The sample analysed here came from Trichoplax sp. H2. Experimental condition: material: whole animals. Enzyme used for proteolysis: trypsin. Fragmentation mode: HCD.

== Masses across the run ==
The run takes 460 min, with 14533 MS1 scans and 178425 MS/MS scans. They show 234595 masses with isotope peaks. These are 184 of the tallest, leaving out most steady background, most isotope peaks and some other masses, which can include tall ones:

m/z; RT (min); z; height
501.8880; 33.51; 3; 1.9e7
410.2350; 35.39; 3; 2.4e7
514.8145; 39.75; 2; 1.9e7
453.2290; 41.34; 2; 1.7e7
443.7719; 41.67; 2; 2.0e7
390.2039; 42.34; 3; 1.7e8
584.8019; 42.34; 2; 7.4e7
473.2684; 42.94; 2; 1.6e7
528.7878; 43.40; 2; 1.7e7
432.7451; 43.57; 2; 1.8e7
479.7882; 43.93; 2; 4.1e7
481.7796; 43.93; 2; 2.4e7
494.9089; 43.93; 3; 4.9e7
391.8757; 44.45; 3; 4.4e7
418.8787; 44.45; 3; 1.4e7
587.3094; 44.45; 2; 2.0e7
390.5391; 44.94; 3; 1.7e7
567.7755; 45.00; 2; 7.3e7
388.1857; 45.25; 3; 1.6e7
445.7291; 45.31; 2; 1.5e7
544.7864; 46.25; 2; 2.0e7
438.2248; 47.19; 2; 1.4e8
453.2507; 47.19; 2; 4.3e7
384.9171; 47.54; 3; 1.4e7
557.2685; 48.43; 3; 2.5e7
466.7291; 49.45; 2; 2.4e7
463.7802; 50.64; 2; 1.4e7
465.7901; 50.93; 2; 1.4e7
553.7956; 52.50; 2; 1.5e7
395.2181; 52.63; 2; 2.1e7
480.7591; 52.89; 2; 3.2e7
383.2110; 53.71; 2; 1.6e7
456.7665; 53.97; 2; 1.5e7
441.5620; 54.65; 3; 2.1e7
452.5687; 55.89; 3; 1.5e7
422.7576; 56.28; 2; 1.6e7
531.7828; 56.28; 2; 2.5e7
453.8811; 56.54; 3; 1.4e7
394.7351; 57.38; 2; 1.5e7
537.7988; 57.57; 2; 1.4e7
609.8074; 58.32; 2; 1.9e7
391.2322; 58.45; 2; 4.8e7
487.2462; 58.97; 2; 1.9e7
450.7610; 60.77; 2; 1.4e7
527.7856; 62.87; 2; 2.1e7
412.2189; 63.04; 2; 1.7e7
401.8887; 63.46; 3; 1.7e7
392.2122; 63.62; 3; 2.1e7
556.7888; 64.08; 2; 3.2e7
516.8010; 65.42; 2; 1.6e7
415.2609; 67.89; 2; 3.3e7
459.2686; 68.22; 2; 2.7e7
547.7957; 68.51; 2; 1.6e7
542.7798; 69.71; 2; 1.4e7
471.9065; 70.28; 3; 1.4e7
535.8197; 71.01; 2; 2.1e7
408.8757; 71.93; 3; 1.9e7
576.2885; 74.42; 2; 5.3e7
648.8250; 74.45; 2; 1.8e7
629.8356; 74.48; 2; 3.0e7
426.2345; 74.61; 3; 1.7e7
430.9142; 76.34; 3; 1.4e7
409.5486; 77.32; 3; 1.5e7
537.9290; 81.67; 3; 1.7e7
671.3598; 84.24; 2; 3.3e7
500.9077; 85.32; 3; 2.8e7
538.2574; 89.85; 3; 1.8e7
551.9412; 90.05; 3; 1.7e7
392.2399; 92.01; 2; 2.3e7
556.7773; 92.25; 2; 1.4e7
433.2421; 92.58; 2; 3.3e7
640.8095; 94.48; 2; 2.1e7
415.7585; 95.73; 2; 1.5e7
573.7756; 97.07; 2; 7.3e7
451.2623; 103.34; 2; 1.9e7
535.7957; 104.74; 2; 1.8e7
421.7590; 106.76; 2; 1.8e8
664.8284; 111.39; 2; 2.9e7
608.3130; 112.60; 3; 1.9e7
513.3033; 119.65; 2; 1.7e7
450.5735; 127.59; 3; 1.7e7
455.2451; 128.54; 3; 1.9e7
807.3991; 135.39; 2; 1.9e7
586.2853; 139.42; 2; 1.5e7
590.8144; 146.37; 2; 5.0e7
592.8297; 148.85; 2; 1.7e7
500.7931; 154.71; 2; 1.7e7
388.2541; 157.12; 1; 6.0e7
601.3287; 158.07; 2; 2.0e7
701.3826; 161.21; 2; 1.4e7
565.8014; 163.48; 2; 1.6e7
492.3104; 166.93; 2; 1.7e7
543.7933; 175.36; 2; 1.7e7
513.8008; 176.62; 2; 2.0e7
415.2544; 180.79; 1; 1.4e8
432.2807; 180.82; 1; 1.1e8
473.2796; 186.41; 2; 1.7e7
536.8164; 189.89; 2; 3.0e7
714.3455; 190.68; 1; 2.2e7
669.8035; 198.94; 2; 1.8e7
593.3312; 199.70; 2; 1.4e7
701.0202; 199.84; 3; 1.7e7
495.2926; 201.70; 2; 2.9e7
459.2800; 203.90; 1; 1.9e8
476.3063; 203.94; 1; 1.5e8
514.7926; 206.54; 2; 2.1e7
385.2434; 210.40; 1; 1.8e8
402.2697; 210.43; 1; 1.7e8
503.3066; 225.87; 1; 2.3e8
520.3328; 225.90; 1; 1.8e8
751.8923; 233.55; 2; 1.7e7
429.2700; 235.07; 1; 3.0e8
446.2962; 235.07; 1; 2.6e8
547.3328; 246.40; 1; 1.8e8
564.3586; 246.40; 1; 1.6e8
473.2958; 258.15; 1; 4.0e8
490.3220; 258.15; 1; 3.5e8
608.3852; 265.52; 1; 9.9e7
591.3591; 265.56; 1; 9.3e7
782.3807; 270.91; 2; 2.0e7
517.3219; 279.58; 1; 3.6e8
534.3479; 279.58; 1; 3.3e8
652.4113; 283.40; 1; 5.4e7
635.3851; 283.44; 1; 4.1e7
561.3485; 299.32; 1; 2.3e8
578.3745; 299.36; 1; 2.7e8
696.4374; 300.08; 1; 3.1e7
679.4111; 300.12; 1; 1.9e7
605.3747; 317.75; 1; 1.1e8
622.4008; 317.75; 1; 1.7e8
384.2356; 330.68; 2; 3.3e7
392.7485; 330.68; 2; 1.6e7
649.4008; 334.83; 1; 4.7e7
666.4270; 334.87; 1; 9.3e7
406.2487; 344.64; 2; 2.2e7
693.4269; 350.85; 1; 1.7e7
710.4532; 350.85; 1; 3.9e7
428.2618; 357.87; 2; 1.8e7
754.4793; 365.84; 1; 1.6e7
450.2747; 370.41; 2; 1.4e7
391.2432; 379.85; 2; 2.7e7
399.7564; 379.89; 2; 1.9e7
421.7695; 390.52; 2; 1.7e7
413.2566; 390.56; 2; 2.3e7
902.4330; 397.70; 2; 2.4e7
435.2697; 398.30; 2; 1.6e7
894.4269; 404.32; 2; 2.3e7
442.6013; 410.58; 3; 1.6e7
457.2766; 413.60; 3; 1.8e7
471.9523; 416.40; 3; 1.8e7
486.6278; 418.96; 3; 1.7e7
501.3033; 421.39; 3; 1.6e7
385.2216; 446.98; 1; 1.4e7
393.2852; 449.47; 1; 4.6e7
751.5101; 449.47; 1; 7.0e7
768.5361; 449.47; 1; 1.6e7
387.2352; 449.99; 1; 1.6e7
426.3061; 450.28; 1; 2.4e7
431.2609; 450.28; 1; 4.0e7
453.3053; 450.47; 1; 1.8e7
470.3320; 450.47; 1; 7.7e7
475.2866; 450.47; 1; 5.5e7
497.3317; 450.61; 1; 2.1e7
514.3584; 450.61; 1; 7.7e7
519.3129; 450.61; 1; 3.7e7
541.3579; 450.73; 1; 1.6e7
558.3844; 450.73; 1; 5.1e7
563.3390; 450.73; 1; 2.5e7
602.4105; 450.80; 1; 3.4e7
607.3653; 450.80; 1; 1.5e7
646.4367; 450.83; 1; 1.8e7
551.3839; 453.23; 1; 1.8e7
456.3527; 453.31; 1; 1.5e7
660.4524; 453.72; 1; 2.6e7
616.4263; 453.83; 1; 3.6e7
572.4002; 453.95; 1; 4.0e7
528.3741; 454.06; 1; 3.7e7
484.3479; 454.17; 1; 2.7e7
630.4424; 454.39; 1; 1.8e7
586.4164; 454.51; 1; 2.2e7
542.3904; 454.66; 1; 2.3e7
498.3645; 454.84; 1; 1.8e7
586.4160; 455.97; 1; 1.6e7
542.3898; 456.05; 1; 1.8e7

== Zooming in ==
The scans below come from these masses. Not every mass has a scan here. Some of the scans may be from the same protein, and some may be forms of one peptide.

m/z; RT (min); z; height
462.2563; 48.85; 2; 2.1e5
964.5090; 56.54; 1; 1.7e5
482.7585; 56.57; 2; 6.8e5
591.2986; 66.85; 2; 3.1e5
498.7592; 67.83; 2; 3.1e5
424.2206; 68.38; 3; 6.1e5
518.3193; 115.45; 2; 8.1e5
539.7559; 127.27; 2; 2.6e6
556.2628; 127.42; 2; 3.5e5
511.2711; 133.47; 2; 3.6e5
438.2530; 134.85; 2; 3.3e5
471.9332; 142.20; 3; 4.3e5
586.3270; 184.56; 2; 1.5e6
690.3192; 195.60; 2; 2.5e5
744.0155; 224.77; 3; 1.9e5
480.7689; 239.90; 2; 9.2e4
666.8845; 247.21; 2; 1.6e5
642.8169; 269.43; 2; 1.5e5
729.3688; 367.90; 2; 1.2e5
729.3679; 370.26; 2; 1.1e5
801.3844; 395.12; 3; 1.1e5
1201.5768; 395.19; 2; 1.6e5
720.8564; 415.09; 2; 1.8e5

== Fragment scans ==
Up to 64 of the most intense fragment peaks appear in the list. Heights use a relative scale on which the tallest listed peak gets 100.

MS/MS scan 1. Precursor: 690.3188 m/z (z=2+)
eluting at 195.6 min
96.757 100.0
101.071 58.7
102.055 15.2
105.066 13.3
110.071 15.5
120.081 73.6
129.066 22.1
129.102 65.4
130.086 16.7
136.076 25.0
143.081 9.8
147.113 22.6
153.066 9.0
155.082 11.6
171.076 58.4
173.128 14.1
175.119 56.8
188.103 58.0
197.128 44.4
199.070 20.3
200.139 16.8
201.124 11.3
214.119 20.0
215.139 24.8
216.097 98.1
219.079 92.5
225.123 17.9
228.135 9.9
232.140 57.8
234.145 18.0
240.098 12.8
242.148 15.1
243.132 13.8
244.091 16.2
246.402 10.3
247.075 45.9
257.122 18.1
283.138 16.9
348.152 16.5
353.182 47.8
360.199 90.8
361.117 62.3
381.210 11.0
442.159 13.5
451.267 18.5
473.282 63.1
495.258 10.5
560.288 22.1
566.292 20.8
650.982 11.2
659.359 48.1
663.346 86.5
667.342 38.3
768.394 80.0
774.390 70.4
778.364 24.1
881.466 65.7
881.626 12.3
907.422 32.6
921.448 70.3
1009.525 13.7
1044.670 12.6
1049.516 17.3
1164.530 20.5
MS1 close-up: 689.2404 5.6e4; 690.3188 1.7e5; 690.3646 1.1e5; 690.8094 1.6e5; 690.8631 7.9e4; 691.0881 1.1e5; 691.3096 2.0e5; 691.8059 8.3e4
Assignments: y1+ +R = 175.119, y2+ +G = 232.140, y3+ +Q = 360.199, y4+ +I = 473.282, y5+ +W = 659.359, y6+ +D = 774.390, y7+ +F = 921.448, y8+ +Q = 1049.516, y9+ +D = 1164.530, b2+ +NT = 216.097, b2-NH3+ = 199.070, b4-NH3+ = 442.159, a2+ = 188.103, immonium Q = 101.071, immonium F = 120.081
Suggested sequence: NTDQFDWIQGR 99%
Protein: MAM domain-containing protein (TRIADDRAFT_59473, B3S5T9, Trichoplax adhaerens)
Likely also present: DMNLEDPANFSK [z=2] - y1+ = 147.113, y2+ = 234.145, b2+ = 247.075, b3+ = 361.117, y3+ = 381.210, y4+ = 495.258, y5+ = 566.292, y6+ = 663.346

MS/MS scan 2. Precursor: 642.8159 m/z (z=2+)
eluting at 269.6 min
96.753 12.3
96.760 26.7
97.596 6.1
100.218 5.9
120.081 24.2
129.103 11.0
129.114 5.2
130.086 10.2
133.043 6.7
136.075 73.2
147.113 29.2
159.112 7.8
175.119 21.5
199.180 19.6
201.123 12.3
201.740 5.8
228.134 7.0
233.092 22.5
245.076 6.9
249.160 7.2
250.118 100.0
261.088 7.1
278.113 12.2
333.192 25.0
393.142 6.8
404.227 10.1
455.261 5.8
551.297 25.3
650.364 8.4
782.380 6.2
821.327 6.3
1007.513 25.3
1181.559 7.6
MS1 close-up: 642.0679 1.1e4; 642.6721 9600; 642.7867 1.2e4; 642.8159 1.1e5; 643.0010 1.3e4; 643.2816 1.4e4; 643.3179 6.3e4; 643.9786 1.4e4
Assignments: y1+ +K = 147.113, y2+ +W = 333.192, y3+ +A = 404.227, y4+ +F = 551.297, y5+ +V = 650.364, y8+ +DEL = 1007.513, b2+ +NY = 278.113, b3+ +D = 393.142, y1-H2O+ = 129.103, y1-NH3+ = 130.086, b2-NH3+ = 261.088, a2+ = 250.118, DE internal = 245.076, immonium F = 120.081, immonium Y = 136.075
Suggested sequence: NYDELVFAWK 99%
Protein: Angiotensin-converting enzyme (TRIADDRAFT_37492, B3RUA8, Trichoplax adhaerens)

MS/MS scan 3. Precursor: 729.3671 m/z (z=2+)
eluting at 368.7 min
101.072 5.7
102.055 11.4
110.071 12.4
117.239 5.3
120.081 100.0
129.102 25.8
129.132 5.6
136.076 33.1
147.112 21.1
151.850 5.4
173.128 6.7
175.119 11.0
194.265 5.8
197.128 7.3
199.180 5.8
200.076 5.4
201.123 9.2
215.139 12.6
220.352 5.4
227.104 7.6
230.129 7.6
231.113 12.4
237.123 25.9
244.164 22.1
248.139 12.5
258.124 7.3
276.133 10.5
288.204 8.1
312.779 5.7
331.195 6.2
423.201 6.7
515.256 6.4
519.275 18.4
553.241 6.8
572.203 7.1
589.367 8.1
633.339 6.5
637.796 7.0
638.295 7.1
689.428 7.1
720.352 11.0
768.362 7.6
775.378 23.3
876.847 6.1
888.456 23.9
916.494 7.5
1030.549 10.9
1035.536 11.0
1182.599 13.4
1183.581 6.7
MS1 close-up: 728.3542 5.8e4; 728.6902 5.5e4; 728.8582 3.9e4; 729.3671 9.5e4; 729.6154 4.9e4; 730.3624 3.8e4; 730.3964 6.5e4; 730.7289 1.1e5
Assignments: y1+ +K = 147.112, y2+ +P = 244.164, y3+ +S = 331.195, y7+ = 775.378, y8+ +L = 888.456, y9+ +F = 1035.536, y10+ +F = 1182.599, b2+ +QF = 276.133, b3+ +F = 423.201, y1-H2O+ = 129.102, b2-H2O+ = 258.124, b4-NH3+ = 553.241, a1+ = 101.072, a2+ = 248.139, LT-H2O internal = 197.128, LT internal = 215.139, immonium F = 120.081
Suggested sequence: QFFFLTLDDSPK 99%
Protein: Angiotensin-converting enzyme (TRIADDRAFT_37492, B3RUA8, Trichoplax adhaerens)

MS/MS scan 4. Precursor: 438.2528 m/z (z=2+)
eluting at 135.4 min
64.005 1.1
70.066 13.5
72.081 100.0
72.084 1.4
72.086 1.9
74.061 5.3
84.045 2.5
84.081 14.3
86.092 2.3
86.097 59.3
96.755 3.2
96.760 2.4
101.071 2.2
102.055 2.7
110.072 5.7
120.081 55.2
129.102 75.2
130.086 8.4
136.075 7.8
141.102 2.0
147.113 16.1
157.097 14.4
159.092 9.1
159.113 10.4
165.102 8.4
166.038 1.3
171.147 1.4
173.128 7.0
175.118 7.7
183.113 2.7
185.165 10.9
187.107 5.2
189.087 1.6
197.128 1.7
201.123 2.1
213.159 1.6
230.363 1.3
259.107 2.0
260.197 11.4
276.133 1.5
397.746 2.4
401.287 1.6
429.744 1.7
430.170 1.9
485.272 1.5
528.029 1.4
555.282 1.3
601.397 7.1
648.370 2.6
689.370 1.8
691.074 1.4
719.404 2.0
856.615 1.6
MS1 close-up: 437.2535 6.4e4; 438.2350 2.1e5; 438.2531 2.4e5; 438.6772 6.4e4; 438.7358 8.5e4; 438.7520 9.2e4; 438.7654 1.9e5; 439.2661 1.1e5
Assignments: none
Suggested sequence: not identified

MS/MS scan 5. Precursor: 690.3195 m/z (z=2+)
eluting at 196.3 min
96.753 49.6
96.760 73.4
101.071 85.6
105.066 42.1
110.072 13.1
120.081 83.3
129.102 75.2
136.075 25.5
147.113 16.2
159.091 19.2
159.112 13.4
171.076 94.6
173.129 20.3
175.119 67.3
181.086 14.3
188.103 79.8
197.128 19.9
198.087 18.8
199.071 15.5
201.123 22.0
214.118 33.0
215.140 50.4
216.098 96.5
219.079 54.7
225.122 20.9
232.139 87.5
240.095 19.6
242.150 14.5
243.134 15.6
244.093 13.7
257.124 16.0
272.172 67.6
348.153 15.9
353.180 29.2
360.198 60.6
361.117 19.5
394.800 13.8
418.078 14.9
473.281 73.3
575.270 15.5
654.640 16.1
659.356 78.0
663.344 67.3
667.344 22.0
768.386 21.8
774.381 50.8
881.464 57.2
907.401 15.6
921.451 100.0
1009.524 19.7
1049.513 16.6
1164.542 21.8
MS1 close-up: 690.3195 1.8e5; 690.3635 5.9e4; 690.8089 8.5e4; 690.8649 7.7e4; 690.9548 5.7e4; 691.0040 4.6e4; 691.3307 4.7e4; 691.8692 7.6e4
Same precursor as scan 1. The peaks in common include that scan's y2+, y3+, y4+, y5+, y6+, y7+, y8+ and y9+.
Assignments: y1+ +R = 175.119, y2+ +G = 232.139, y3+ +Q = 360.198, y4+ +I = 473.281, y5+ +W = 659.356, y6+ +D = 774.381, y7+ +F = 921.451, y8+ +Q = 1049.513, y9+ +D = 1164.542, b2+ +NT = 216.098, b2-H2O+ = 198.087, b2-NH3+ = 199.071, a2+ = 188.103, IQ internal = 242.150, DQ internal = 244.093, immonium Q = 101.071, immonium F = 120.081, immonium W = 159.091
Suggested sequence: NTDQFDWIQGR 99%
Protein: MAM domain-containing protein (TRIADDRAFT_59473, B3S5T9, Trichoplax adhaerens)

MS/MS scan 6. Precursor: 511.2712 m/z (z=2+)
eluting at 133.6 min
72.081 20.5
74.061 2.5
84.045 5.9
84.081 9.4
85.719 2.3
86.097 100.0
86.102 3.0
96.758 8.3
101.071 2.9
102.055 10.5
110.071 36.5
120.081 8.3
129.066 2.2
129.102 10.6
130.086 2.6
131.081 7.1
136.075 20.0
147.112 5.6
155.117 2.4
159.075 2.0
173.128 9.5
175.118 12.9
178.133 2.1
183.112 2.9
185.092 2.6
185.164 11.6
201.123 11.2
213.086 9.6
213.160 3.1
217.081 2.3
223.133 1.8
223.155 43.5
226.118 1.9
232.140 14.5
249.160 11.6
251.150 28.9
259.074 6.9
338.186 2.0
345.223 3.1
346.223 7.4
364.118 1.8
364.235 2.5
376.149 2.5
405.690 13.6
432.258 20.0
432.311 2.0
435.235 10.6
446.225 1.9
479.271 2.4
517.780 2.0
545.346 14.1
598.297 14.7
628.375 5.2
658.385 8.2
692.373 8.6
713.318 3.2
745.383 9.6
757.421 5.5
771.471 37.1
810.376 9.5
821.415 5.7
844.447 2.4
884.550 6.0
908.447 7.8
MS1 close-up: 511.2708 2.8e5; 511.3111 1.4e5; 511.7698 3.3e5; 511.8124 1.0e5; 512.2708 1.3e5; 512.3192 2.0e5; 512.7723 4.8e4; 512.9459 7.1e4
Assignments: y1+ +R = 175.118, y2+ +G = 232.140, y3+ +L = 345.223, y4+ +S = 432.258, y6+ +M(ox)L = 692.373, y7+ +E = 821.415, y8+ +S = 908.447, b2+ +LS = 201.123, y6-CH4SO+ = 628.375, y7-CH4SO+ = 757.421, y8-CH4SO+ = 844.447, b2-H2O+ = 183.112, a2+ = 173.128, precursor-CH4SO++ = 479.271, SEM(ox) internal = 364.118, immonium E-H2O = 84.045, immonium L/I = 86.097, immonium E = 102.055
Suggested sequence: LSEM(ox)LSLGR 99%
Protein: Angiotensin-converting enzyme (TRIADDRAFT_37492, B3RUA8, Trichoplax adhaerens)
Likely also present: HIILLAEGR [z=2] - b2+ = 251.150, b3+ = 364.235, y6+ = 658.385, y7+ = 771.471, y8+ = 884.550

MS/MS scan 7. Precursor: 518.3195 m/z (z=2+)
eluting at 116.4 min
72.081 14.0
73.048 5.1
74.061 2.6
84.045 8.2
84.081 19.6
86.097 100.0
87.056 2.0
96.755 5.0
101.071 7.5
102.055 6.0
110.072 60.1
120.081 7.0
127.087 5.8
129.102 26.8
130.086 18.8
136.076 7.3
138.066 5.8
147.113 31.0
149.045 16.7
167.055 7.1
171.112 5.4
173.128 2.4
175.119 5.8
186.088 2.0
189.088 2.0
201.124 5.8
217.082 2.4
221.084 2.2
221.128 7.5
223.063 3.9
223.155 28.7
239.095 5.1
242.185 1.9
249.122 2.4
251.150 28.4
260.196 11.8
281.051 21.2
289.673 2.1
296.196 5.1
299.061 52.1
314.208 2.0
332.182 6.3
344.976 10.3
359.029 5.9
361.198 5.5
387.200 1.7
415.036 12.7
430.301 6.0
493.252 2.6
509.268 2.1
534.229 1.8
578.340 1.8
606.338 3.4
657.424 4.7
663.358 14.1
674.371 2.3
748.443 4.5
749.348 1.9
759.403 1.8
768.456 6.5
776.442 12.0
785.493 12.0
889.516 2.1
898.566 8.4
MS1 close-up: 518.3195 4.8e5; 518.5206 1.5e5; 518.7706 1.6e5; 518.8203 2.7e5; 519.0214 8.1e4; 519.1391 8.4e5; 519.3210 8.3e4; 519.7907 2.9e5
Assignments: y1+ +K = 147.113, y2+ +L = 260.196, y4+ +GL = 430.301, y6+ +NI = 657.424, y7+ +Q = 785.493, y8+ +L = 898.566, b2+ +HL = 251.150, b4+ +QN = 493.252, b5+ +I = 606.338, b6+ +G = 663.358, b6++ = 332.182, b7+ +L = 776.442, b8+ +L = 889.516, y1-H2O+ = 129.102, y1-NH3+ = 130.086, y2-H2O+ = 242.185, y7-NH3+ = 768.456, b3-H2O+ = 361.198, b7-NH3+ = 759.403, a2+ = 223.155, a5+ = 578.340, a7+ = 748.443, IG internal = 171.112, immonium Q-NH3 = 84.045, immonium K-NH3 = 84.081, immonium L/I = 86.097, immonium N = 87.056, immonium Q = 101.071, immonium H = 110.072
Suggested sequence: HLQNIGLLK 99%
Protein: Angiotensin-converting enzyme (TRIADDRAFT_37492, B3RUA8, Trichoplax adhaerens)

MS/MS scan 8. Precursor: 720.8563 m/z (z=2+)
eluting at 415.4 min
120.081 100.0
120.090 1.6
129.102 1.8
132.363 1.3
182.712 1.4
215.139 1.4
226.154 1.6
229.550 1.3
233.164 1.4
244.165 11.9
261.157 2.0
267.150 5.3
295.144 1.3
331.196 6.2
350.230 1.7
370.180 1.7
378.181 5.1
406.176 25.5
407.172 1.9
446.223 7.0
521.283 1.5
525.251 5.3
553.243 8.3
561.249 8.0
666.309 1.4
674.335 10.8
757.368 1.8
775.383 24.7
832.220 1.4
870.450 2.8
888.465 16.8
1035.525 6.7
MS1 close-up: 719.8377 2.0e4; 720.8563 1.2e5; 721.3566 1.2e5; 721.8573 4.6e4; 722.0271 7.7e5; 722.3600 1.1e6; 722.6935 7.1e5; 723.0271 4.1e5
Relative to scan 3, this peptide measures about 17.02 Da lighter. The peaks in common include scan 3's y2+, y3+, y7+, y8+ and y9+. Shifted by that mass: that scan's b3+ to 406.176.
Assignments: y2+ +PK = 244.165, y3+ +S = 331.196, y4+ +D = 446.223, y5+ +D = 561.249, y6+ +L = 674.335, y7+ +T = 775.383, y8+ +L = 888.465, y9+ +F = 1035.525, b3+ +(pyro)-QFF = 406.176, b4+ +F = 553.243, y1-H2O+ = 129.102, y2-H2O+ = 226.154, y7-H2O+ = 757.368, y8-H2O+ = 870.450, a3+ = 378.181, a4+ = 525.251, LT internal = 215.139, FL-CO internal = 233.164, FL internal = 261.157, FF-CO internal = 267.150, FF internal = 295.144, immonium F = 120.081
Suggested sequence: (pyro)-QFFFLTLDDSPK 99%
Protein: Angiotensin-converting enzyme (TRIADDRAFT_37492, B3RUA8, Trichoplax adhaerens)

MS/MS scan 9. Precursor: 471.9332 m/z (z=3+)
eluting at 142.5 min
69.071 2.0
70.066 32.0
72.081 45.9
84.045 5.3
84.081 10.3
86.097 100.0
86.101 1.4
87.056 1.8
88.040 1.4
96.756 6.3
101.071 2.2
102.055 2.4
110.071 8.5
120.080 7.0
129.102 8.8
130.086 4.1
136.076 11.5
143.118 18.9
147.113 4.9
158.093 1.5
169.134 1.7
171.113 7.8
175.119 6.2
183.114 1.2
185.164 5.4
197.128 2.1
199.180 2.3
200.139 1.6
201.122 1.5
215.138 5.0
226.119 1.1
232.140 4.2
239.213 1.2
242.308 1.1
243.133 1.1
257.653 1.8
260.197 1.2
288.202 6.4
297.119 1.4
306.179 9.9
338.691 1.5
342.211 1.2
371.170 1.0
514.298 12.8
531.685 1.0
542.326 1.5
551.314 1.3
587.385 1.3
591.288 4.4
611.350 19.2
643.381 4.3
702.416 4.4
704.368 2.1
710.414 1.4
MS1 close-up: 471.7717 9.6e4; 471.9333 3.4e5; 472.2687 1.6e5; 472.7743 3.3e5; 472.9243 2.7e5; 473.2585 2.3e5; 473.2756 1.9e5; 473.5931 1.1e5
Assignments: y1+ +R = 175.119, y2+ +L = 288.202, y4+ +PE = 514.298, y4++ = 257.653, y5+ +P = 611.350, y5++ = 306.179, y6+ +V = 710.414, b5+ = 591.288, b6+ +I = 704.368, y1-NH3+ = 158.093, b2-NH3+ = 226.119, a1+ = 87.056, GI-CO internal = 143.118, VP-CO internal = 169.134, GI internal = 171.113, VP internal = 197.128, EL-CO internal = 215.138, EL internal = 243.133, immonium P = 70.066, immonium V = 72.081, immonium E-H2O = 84.045, immonium K-NH3 = 84.081, immonium L/I = 86.097, immonium Q = 101.071, immonium E = 102.055, immonium Y = 136.076
Suggested sequence: NKYQGIVPPELR 99%
Protein: Angiotensin-converting enzyme (TRIADDRAFT_37492, B3RUA8, Trichoplax adhaerens)

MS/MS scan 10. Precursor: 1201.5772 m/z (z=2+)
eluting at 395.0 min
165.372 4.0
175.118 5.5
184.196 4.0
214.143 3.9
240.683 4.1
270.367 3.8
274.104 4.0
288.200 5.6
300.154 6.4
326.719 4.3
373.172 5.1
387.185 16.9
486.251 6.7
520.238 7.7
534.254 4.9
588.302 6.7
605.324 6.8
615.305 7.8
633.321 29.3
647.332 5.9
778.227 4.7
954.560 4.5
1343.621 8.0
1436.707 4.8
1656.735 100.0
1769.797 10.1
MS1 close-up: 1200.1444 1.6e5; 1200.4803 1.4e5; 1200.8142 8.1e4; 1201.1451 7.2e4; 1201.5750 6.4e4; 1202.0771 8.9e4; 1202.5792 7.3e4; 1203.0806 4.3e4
Assignments: y1+ +R = 175.118, y2+ +L = 288.200, y9+ = 1343.621, y12+ +PTD = 1656.735, b5+ = 520.238, b6+ +I = 633.321, b6-H2O+ = 615.305, a6+ = 605.324, SGE internal = 274.104, GEI internal = 300.154, SGEI internal = 387.185
Suggested sequence: VFSGEIIPTDYNYNWWELR 90%
Protein: Angiotensin-converting enzyme (TRIADDRAFT_37492, B3RUA8, Trichoplax adhaerens)

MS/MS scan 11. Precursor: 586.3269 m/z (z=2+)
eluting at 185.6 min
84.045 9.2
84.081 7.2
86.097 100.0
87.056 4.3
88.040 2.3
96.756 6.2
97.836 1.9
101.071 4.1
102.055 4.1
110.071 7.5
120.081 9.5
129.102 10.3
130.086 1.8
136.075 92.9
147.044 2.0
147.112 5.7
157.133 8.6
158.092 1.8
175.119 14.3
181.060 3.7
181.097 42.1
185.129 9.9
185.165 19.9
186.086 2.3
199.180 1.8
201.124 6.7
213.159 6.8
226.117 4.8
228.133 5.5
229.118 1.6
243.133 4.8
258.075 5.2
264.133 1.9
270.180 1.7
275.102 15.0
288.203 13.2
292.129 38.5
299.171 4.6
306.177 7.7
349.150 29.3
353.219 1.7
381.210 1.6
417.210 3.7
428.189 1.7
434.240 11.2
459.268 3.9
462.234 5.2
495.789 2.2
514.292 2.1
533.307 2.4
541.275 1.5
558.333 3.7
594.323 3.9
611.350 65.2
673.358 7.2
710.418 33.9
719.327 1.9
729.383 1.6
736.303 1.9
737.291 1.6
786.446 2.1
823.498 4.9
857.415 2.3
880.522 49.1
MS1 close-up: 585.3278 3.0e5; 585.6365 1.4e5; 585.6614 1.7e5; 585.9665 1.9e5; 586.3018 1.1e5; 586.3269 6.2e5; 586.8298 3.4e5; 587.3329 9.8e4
Compared with scan 9, the neutral mass is about 242.14 Da lighter. Recurring here: scan 9's y1+, y2+, y4+, y5+, y5++ and y6+. Moved by the same mass: scan 9's b5+ to 349.150 (b3+ here), b6+ to 462.234 (b4+ here).
Assignments: y1+ +R = 175.119, y2+ +L = 288.203, y4+ +PE = 514.292, y5+ +P = 611.350, y5++ = 306.177, y6+ +V = 710.418, y7+ +I = 823.498, y8+ +G = 880.522, b2+ +YQ = 292.129, b3+ +G = 349.150, b4+ +I = 462.234, y1-NH3+ = 158.092, y5-NH3+ = 594.323, y9-H2O++ = 495.789, b2-NH3+ = 275.102, a2+ = 264.133, a4+ = 434.240, IV-CO internal = 185.165, QG internal = 186.086, IV internal = 213.159, EL internal = 243.133, GIV internal = 270.180, QGI internal = 299.171, immonium E-H2O = 84.045, immonium L/I = 86.097, immonium Q = 101.071, immonium E = 102.055, immonium Y = 136.075
Suggested sequence: YQGIVPPELR 99%
Protein: Angiotensin-converting enzyme (TRIADDRAFT_37492, B3RUA8, Trichoplax adhaerens)

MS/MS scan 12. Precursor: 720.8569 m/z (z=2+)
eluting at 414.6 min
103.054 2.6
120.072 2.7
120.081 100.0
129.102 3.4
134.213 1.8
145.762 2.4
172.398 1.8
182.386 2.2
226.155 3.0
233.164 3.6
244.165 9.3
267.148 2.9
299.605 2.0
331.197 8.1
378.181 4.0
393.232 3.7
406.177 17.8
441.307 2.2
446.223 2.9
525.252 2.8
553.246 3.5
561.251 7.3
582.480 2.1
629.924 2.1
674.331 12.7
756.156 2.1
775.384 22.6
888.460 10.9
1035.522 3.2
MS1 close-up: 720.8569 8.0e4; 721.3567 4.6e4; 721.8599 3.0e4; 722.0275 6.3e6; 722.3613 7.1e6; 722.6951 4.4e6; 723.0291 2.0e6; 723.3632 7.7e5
The same precursor as scan 8. Recurring here: scan 8's y2+, y3+, y4+, y5+, y6+, y7+, y8+ and y9+.
Assignments: y2+ +PK = 244.165, y3+ +S = 331.197, y4+ +D = 446.223, y5+ +D = 561.251, y6+ +L = 674.331, y7+ +T = 775.384, y8+ +L = 888.460, y9+ +F = 1035.522, b3+ +(pyro)-QFF = 406.177, b4+ +F = 553.246, y1-H2O+ = 129.102, y2-H2O+ = 226.155, a3+ = 378.181, a4+ = 525.252, immonium F = 120.081
Suggested sequence: (pyro)-QFFFLTLDDSPK 99%
Protein: Angiotensin-converting enzyme (TRIADDRAFT_37492, B3RUA8, Trichoplax adhaerens)

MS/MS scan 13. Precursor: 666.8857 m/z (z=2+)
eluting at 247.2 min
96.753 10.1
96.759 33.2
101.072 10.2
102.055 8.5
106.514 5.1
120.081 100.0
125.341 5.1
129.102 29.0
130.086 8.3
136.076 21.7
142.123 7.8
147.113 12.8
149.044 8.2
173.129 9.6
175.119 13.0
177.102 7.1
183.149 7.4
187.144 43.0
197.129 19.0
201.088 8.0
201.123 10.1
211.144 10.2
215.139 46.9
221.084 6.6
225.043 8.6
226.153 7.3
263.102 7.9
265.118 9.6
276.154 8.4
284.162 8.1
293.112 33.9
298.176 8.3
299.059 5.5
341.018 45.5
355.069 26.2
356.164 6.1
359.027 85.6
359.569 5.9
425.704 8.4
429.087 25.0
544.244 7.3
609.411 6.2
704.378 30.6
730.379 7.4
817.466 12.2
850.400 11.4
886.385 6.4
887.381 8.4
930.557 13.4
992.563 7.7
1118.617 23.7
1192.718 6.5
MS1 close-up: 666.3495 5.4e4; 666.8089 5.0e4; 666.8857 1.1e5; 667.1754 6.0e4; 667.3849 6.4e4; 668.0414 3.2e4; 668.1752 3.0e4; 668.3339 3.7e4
Assignments: y1+ +K = 147.113, y2+ +E = 276.154, y6+ = 704.378, y7+ +I = 817.466, y8+ +L = 930.557, y10+ +TS = 1118.617, b2+ +LT = 215.139, y1-H2O+ = 129.102, y1-NH3+ = 130.086, b2-H2O+ = 197.129, b3-H2O+ = 298.176, a2+ = 187.144, immonium E = 102.055
Suggested sequence: LTTSLITDVIEK 99%
Protein: Uncharacterized protein (TRIADDRAFT_52145, B3RLW4, Trichoplax adhaerens)

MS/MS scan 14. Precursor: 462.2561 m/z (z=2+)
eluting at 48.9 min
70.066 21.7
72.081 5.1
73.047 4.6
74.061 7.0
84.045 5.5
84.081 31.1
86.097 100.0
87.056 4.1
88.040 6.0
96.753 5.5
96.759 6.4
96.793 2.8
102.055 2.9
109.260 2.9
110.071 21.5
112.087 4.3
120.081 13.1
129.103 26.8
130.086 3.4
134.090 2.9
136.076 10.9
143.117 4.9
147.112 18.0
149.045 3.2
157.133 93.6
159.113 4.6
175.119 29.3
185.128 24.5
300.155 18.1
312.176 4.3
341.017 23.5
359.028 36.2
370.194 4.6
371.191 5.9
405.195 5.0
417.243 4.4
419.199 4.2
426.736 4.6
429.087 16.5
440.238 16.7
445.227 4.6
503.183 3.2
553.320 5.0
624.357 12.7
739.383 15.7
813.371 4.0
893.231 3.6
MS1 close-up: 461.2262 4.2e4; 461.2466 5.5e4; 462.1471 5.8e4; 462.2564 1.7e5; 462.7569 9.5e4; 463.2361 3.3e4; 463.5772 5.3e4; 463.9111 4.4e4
Assignments: y1+ +R = 175.119, y2+ +H = 312.176, y3+ +Q = 440.238, y4+ +I = 553.320, y5+ +A = 624.357, y6+ +D = 739.383, y6++ = 370.194, y7++ +L = 426.736, b2+ +AL = 185.128, b3+ +D = 300.155, b4+ +A = 371.191, a2+ = 157.133, immonium Q-NH3 = 84.045, immonium L/I = 86.097, immonium D = 88.040, immonium H = 110.071, immonium R-NH3 = 112.087
Suggested sequence: ALDAIQHR 99%
Protein: Uncharacterized protein (TRIADDRAFT_52145, B3RLW4, Trichoplax adhaerens)

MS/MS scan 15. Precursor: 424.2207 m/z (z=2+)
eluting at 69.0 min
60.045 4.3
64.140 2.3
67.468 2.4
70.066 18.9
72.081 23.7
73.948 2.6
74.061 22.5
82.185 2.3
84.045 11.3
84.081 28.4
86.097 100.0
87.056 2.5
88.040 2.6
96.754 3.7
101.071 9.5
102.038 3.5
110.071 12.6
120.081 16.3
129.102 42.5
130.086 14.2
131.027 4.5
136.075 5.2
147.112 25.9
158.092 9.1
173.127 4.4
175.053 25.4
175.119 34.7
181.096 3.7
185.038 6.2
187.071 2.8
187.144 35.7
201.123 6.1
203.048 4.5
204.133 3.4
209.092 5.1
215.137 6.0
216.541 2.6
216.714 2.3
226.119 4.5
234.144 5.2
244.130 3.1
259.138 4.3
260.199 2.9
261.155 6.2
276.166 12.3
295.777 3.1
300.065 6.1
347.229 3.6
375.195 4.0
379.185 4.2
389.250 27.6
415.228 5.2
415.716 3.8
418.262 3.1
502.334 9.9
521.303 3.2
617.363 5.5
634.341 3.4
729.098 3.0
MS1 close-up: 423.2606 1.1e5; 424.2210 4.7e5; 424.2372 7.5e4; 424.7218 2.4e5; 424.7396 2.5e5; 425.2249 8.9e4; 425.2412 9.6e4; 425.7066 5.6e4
Assignments: none
Suggested sequence: not identified

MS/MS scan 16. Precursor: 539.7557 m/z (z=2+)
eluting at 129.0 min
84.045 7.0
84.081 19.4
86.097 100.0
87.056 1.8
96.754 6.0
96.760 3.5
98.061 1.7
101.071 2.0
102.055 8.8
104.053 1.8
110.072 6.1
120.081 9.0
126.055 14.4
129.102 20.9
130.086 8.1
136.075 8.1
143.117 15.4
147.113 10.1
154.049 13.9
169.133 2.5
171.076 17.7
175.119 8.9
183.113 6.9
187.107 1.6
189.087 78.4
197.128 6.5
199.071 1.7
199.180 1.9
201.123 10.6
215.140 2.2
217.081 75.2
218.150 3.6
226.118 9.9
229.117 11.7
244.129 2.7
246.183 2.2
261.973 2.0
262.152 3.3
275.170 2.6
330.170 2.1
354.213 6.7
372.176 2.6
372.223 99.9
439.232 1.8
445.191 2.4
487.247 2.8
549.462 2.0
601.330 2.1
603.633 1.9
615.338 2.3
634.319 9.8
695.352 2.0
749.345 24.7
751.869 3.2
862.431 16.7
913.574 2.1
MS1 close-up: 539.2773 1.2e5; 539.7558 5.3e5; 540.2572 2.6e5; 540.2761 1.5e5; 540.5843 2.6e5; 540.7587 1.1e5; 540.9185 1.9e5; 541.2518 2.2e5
Assignments: y1+ +K = 147.113, y2+ +A = 218.150, y3+ +G = 275.170, y4+ +P = 372.223, y5+ +D = 487.247, y5++ = 244.129, y6+ +F = 634.319, y7+ +D = 749.345, y8+ +I = 862.431, b2+ +SE = 217.081, b4+ +ID = 445.191, y1-H2O+ = 129.102, y1-NH3+ = 130.086, y2-NH3+ = 201.123, y4-H2O+ = 354.213, b2-H2O+ = 199.071, a2+ = 189.087, PGA internal = 226.118, ID internal = 229.117, immonium E-H2O = 84.045, immonium K-NH3 = 84.081, immonium L/I = 86.097, immonium E = 102.055, immonium F = 120.081
Suggested sequence: SEIDFDPGAK 99%
Protein: Angiotensin-converting enzyme (TRIADDRAFT_37492, B3RUA8, Trichoplax adhaerens)

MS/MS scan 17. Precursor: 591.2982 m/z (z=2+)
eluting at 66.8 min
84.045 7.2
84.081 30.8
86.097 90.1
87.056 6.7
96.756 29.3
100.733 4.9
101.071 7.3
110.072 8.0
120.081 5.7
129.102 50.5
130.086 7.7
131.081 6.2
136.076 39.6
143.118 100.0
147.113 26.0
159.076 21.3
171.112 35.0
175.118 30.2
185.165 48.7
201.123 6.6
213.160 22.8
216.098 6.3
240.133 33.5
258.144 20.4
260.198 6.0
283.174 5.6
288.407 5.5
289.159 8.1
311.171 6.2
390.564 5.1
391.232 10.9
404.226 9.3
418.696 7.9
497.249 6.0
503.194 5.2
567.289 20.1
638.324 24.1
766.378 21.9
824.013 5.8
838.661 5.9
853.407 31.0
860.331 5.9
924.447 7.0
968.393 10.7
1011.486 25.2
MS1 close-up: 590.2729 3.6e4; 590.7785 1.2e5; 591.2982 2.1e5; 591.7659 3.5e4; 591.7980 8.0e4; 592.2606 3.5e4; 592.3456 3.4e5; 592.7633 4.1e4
Assignments: y1+ +R = 175.118, y3+ +TQ = 404.226, y4+ +Y = 567.289, y5+ +A = 638.324, y6+ +Q = 766.378, y7+ +S = 853.407, y8+ +A = 924.447, y9+ +S = 1011.486, b2+ +GL = 171.112, b3+ +S = 258.144, y7-NH3++ = 418.696, y9-H2O++ = 497.249, b3-H2O+ = 240.133, b4-H2O+ = 311.171, a2+ = 143.118, SA-CO internal = 131.081, SA internal = 159.076, LS internal = 201.123, SQ internal = 216.098, immonium Q-NH3 = 84.045, immonium L/I = 86.097, immonium Q = 101.071, immonium Y = 136.076
Suggested sequence: GLSASQAYTQR 99%
Protein: Uncharacterized protein (TRIADDRAFT_26445, B3S066, Trichoplax adhaerens)

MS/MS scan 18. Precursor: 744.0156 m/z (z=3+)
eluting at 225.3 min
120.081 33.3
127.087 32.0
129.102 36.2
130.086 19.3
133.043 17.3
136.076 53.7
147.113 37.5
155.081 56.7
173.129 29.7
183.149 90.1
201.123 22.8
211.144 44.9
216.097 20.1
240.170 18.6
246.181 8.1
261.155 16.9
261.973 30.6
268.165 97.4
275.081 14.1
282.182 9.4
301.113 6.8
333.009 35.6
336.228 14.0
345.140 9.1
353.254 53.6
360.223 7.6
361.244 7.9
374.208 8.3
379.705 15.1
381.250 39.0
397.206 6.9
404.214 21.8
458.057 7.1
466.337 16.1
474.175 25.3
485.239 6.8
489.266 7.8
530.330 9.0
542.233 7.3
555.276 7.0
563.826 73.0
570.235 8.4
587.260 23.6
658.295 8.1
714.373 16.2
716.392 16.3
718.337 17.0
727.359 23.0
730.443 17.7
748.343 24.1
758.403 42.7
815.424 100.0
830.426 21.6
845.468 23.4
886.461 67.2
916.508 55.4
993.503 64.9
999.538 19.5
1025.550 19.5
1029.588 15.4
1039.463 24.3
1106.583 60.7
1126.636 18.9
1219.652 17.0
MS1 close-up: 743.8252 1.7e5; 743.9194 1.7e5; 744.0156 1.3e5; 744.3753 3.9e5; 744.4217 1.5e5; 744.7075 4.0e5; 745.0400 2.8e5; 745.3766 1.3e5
Assignments: y1+ +K = 147.113, y4+ +AGE = 404.214, y7+ +SQE = 748.343, y9+ +YQ = 1039.463, b2+ +TN = 216.097, b3+ +E = 345.140, b5+ +PL = 555.276, b6+ +Y = 718.337, y1-H2O+ = 129.102, y1-NH3+ = 130.086, immonium C(cam) = 133.043, immonium Y = 136.076
Suggested sequence: TNEPLYLC(cam)SIYQSQEAGEK 90%
Protein: Angiotensin-converting enzyme (TRIADDRAFT_37492, B3RUA8, Trichoplax adhaerens)
Likely also present: GPLIIYNADNGIVK [z=2] - b2+ = 155.081, y2+ = 246.181, b3+ = 268.165, b4+ = 381.250, y5+ = 530.330, y7+ = 716.392, y9+ = 993.503, y10+ = 1106.583

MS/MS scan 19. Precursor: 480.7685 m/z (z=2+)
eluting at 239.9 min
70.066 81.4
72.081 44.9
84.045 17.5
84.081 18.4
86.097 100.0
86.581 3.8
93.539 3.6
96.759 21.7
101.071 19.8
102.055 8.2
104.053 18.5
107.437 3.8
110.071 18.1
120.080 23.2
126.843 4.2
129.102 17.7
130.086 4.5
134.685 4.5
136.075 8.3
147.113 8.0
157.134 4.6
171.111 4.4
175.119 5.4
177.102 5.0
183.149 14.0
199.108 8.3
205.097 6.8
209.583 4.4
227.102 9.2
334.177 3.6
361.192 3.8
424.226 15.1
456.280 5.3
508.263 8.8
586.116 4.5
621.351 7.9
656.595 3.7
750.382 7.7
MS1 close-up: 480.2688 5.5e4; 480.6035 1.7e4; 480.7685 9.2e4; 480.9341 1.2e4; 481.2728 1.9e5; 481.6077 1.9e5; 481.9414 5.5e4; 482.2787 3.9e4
Assignments: y1+ +R = 175.119, y2+ +W = 361.192, y3+ +F = 508.263, y4+ +I = 621.351, y5+ +E = 750.382, y6++ +P = 424.226, a2+ = 183.149, PE-CO internal = 199.108, PE internal = 227.102, immonium P = 70.066, immonium E-H2O = 84.045, immonium L/I = 86.097, immonium E = 102.055, immonium F = 120.080
Suggested sequence: LPEIFWR 99%
Protein: Angiotensin-converting enzyme (TRIADDRAFT_37492, B3RUA8, Trichoplax adhaerens)

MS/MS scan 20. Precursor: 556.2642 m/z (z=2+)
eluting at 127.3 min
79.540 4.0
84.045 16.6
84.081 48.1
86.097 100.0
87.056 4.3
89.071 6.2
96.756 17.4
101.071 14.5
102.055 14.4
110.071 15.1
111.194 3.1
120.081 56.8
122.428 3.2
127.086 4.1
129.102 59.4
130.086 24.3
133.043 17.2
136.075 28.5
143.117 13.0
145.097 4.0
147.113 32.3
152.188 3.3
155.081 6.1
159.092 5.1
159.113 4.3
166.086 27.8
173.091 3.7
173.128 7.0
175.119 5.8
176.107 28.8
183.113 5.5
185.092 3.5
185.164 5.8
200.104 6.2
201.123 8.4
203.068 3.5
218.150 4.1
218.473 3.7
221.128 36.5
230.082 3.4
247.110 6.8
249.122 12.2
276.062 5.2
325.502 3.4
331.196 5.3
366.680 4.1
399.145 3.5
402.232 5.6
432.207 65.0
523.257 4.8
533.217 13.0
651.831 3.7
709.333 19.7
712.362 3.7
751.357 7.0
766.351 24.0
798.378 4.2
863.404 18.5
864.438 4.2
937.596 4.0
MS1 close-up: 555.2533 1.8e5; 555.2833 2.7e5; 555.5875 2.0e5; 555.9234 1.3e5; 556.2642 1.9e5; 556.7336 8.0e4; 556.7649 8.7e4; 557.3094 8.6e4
Assignments: y1+ +K = 147.113, y3+ +PS = 331.196, y4+ +A = 402.232, y6+ +FC(cam) = 709.333, y7+ +G = 766.351, y8+ +P = 863.404, y8++ = 432.207, b2+ +FT = 249.122, y1-H2O+ = 129.102, y1-NH3+ = 130.086, a2+ = 221.128, PGFC(cam)A internal = 533.217, immonium K-NH3 = 84.081, immonium F = 120.081, immonium C(cam) = 133.043
Suggested sequence: FTPGFC(cam)APSK 99%
Protein: MAM domain-containing protein (TRIADDRAFT_59473, B3S5T9, Trichoplax adhaerens)

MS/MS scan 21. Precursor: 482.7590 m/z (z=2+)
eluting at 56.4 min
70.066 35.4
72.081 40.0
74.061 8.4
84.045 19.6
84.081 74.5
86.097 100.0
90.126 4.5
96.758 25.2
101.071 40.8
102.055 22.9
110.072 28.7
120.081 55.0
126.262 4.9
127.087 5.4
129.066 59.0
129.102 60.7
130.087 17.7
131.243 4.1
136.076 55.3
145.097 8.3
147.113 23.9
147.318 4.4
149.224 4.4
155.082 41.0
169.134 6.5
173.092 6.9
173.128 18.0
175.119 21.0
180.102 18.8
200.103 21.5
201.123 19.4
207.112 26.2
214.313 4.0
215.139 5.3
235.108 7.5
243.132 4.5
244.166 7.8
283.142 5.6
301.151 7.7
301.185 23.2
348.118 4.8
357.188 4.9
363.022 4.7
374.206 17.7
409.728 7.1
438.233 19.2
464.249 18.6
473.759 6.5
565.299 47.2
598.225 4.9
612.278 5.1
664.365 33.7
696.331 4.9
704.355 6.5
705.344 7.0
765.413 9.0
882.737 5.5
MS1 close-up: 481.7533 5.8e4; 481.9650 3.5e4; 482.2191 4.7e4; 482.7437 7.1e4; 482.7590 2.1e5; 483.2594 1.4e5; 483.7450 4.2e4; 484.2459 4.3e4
Assignments: y1+ +K = 147.113, y2+ +P = 244.166, y3+ +G = 301.185, y4+ +Y = 464.249, y5+ +T = 565.299, y6+ +V = 664.365, y7+ +T = 765.413, b2+ +AG = 129.066, b3+ +A = 200.103, b4+ +T = 301.151, y1-H2O+ = 129.102, y1-NH3+ = 130.087, y7-H2O++ = 374.206, y8-H2O++ = 409.728, y9-H2O++ = 438.233, b4-H2O+ = 283.142, a2+ = 101.071, GP-CO internal = 127.087, AT-CO internal = 145.097, GP internal = 155.082, AT internal = 173.092, TV-CO internal = 173.128, TV internal = 201.123, immonium P = 70.066, immonium V = 72.081, immonium T = 74.061, immonium K-NH3 = 84.081, immonium Y = 136.076
Suggested sequence: AGATVTYGPK 99%
Protein: MAM domain-containing protein (TRIADDRAFT_59473, B3S5T9, Trichoplax adhaerens)

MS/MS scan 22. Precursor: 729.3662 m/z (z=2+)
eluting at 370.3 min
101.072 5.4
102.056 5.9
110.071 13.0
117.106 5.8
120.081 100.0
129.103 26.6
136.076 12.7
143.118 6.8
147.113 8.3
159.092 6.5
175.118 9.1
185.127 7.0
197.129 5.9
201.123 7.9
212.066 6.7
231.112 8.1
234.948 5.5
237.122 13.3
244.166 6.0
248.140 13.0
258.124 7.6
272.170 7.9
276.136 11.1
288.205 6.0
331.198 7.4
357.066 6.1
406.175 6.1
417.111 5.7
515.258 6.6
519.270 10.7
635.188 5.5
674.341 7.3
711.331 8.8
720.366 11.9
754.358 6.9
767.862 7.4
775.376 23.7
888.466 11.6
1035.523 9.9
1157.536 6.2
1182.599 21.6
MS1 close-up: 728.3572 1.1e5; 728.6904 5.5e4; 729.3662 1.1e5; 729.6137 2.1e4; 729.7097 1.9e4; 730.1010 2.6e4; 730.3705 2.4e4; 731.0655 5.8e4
Same precursor as scan 3, but 2 min later. The peaks in common include scan 3's b2+, y1+, y2+, y3+, y7+, y8+, y9+ and y10+.
Assignments: y1+ +K = 147.113, y2+ +P = 244.166, y3+ +S = 331.198, y6+ +LDD = 674.341, y7+ +T = 775.376, y8+ +L = 888.466, y9+ +F = 1035.523, y10+ +F = 1182.599, b2+ +QF = 276.136, y1-H2O+ = 129.103, b2-H2O+ = 258.124, b3-NH3+ = 406.175, a1+ = 101.072, a2+ = 248.140, precursor-H2O++ = 720.366, immonium F = 120.081
Suggested sequence: QFFFLTLDDSPK 99%
Protein: Angiotensin-converting enzyme (TRIADDRAFT_37492, B3RUA8, Trichoplax adhaerens)

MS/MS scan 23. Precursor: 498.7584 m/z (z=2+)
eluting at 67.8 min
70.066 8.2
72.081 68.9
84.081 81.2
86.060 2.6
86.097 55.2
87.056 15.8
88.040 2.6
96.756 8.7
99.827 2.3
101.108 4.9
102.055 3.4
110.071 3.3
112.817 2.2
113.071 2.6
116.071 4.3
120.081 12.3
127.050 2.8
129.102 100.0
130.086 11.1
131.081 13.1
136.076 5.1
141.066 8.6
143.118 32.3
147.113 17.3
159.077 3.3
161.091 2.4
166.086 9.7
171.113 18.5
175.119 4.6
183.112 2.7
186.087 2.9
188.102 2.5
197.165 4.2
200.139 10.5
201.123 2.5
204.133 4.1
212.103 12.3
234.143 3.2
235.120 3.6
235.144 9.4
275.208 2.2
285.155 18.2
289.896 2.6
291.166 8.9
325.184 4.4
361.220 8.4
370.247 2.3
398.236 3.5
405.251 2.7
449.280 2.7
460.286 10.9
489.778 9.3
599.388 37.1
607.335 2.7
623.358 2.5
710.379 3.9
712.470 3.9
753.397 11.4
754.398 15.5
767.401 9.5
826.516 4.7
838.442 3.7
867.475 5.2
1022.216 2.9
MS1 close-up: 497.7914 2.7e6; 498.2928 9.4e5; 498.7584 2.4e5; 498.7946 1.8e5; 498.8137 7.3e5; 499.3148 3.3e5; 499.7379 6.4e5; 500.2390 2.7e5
Assignments: y1+ +R = 175.119, y3+ +SV = 361.220, y4+ +V = 460.286, y5+ +Y = 623.358, y6+ +S = 710.379, y7+ +G = 767.401, y8+ +A = 838.442, b2+ +GT = 159.077, b2-H2O+ = 141.066, b3-H2O+ = 212.103, a2+ = 131.081, immonium V = 72.081, immonium Y = 136.076
Suggested sequence: GTAGSYVSVR 99%
Protein: MAM domain-containing protein (TRIADDRAFT_59473, B3S5T9, Trichoplax adhaerens)

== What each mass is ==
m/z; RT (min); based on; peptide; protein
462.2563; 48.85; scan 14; ALDAIQHR; Uncharacterized protein (B3RLW4)
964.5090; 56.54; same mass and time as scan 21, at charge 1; AGATVTYGPK; MAM domain-containing protein (B3S5T9)
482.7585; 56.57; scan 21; AGATVTYGPK; MAM domain-containing protein (B3S5T9)
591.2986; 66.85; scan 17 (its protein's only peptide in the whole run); GLSASQAYTQR; Uncharacterized protein (B3S066) (rests on one peptide)
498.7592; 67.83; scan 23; GTAGSYVSVR; MAM domain-containing protein (B3S5T9)
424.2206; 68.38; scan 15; unlabelled; -
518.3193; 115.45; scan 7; HLQNIGLLK; Angiotensin-converting enzyme (B3RUA8)
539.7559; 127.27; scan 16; SEIDFDPGAK; Angiotensin-converting enzyme (B3RUA8)
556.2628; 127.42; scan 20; FTPGFC(cam)APSK; MAM domain-containing protein (B3S5T9)
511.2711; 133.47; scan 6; LSEM(ox)LSLGR; Angiotensin-converting enzyme (B3RUA8)
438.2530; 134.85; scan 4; unlabelled; -
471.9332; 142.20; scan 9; NKYQGIVPPELR; Angiotensin-converting enzyme (B3RUA8)
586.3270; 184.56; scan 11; YQGIVPPELR; Angiotensin-converting enzyme (B3RUA8)
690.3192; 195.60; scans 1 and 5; NTDQFDWIQGR; MAM domain-containing protein (B3S5T9)
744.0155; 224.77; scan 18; TNEPLYLC(cam)SIYQSQEAGEK; Angiotensin-converting enzyme (B3RUA8)
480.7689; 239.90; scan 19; LPEIFWR; Angiotensin-converting enzyme (B3RUA8)
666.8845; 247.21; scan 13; LTTSLITDVIEK; Uncharacterized protein (B3RLW4)
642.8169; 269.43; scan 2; NYDELVFAWK; Angiotensin-converting enzyme (B3RUA8)
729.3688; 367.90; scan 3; QFFFLTLDDSPK; Angiotensin-converting enzyme (B3RUA8)
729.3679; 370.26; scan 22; QFFFLTLDDSPK; Angiotensin-converting enzyme (B3RUA8)
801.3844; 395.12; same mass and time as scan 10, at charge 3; VFSGEIIPTDYNYNWWELR; Angiotensin-converting enzyme (B3RUA8)
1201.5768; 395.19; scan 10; VFSGEIIPTDYNYNWWELR; Angiotensin-converting enzyme (B3RUA8)
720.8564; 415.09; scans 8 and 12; (pyro)-QFFFLTLDDSPK; Angiotensin-converting enzyme (B3RUA8)

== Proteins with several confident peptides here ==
- Scans 1, 5, 20, 21 and 23: 4 peptides of MAM domain-containing protein (TRIADDRAFT_59473, B3S5T9, Trichoplax adhaerens). These scans cover residues 1189-1198, 1887-1897, 2075-2084 and 2089-2098 of its 2234 residues.
- Scans 2, 3, 6, 7, 8, 9, 10, 11, 12, 16, 18, 19 and 22: 10 peptides of Angiotensin-converting enzyme (TRIADDRAFT_37492, B3RUA8, Trichoplax adhaerens). These scans cover residues 8-19, 65-74, 224-230, 318-326, 363-403 and 436-463 of its 1127 residues.
- Scans 13 and 14: 2 peptides of Uncharacterized protein (TRIADDRAFT_52145, B3RLW4, Trichoplax adhaerens). These scans cover residues 121-132 and 144-151 of its 456 residues.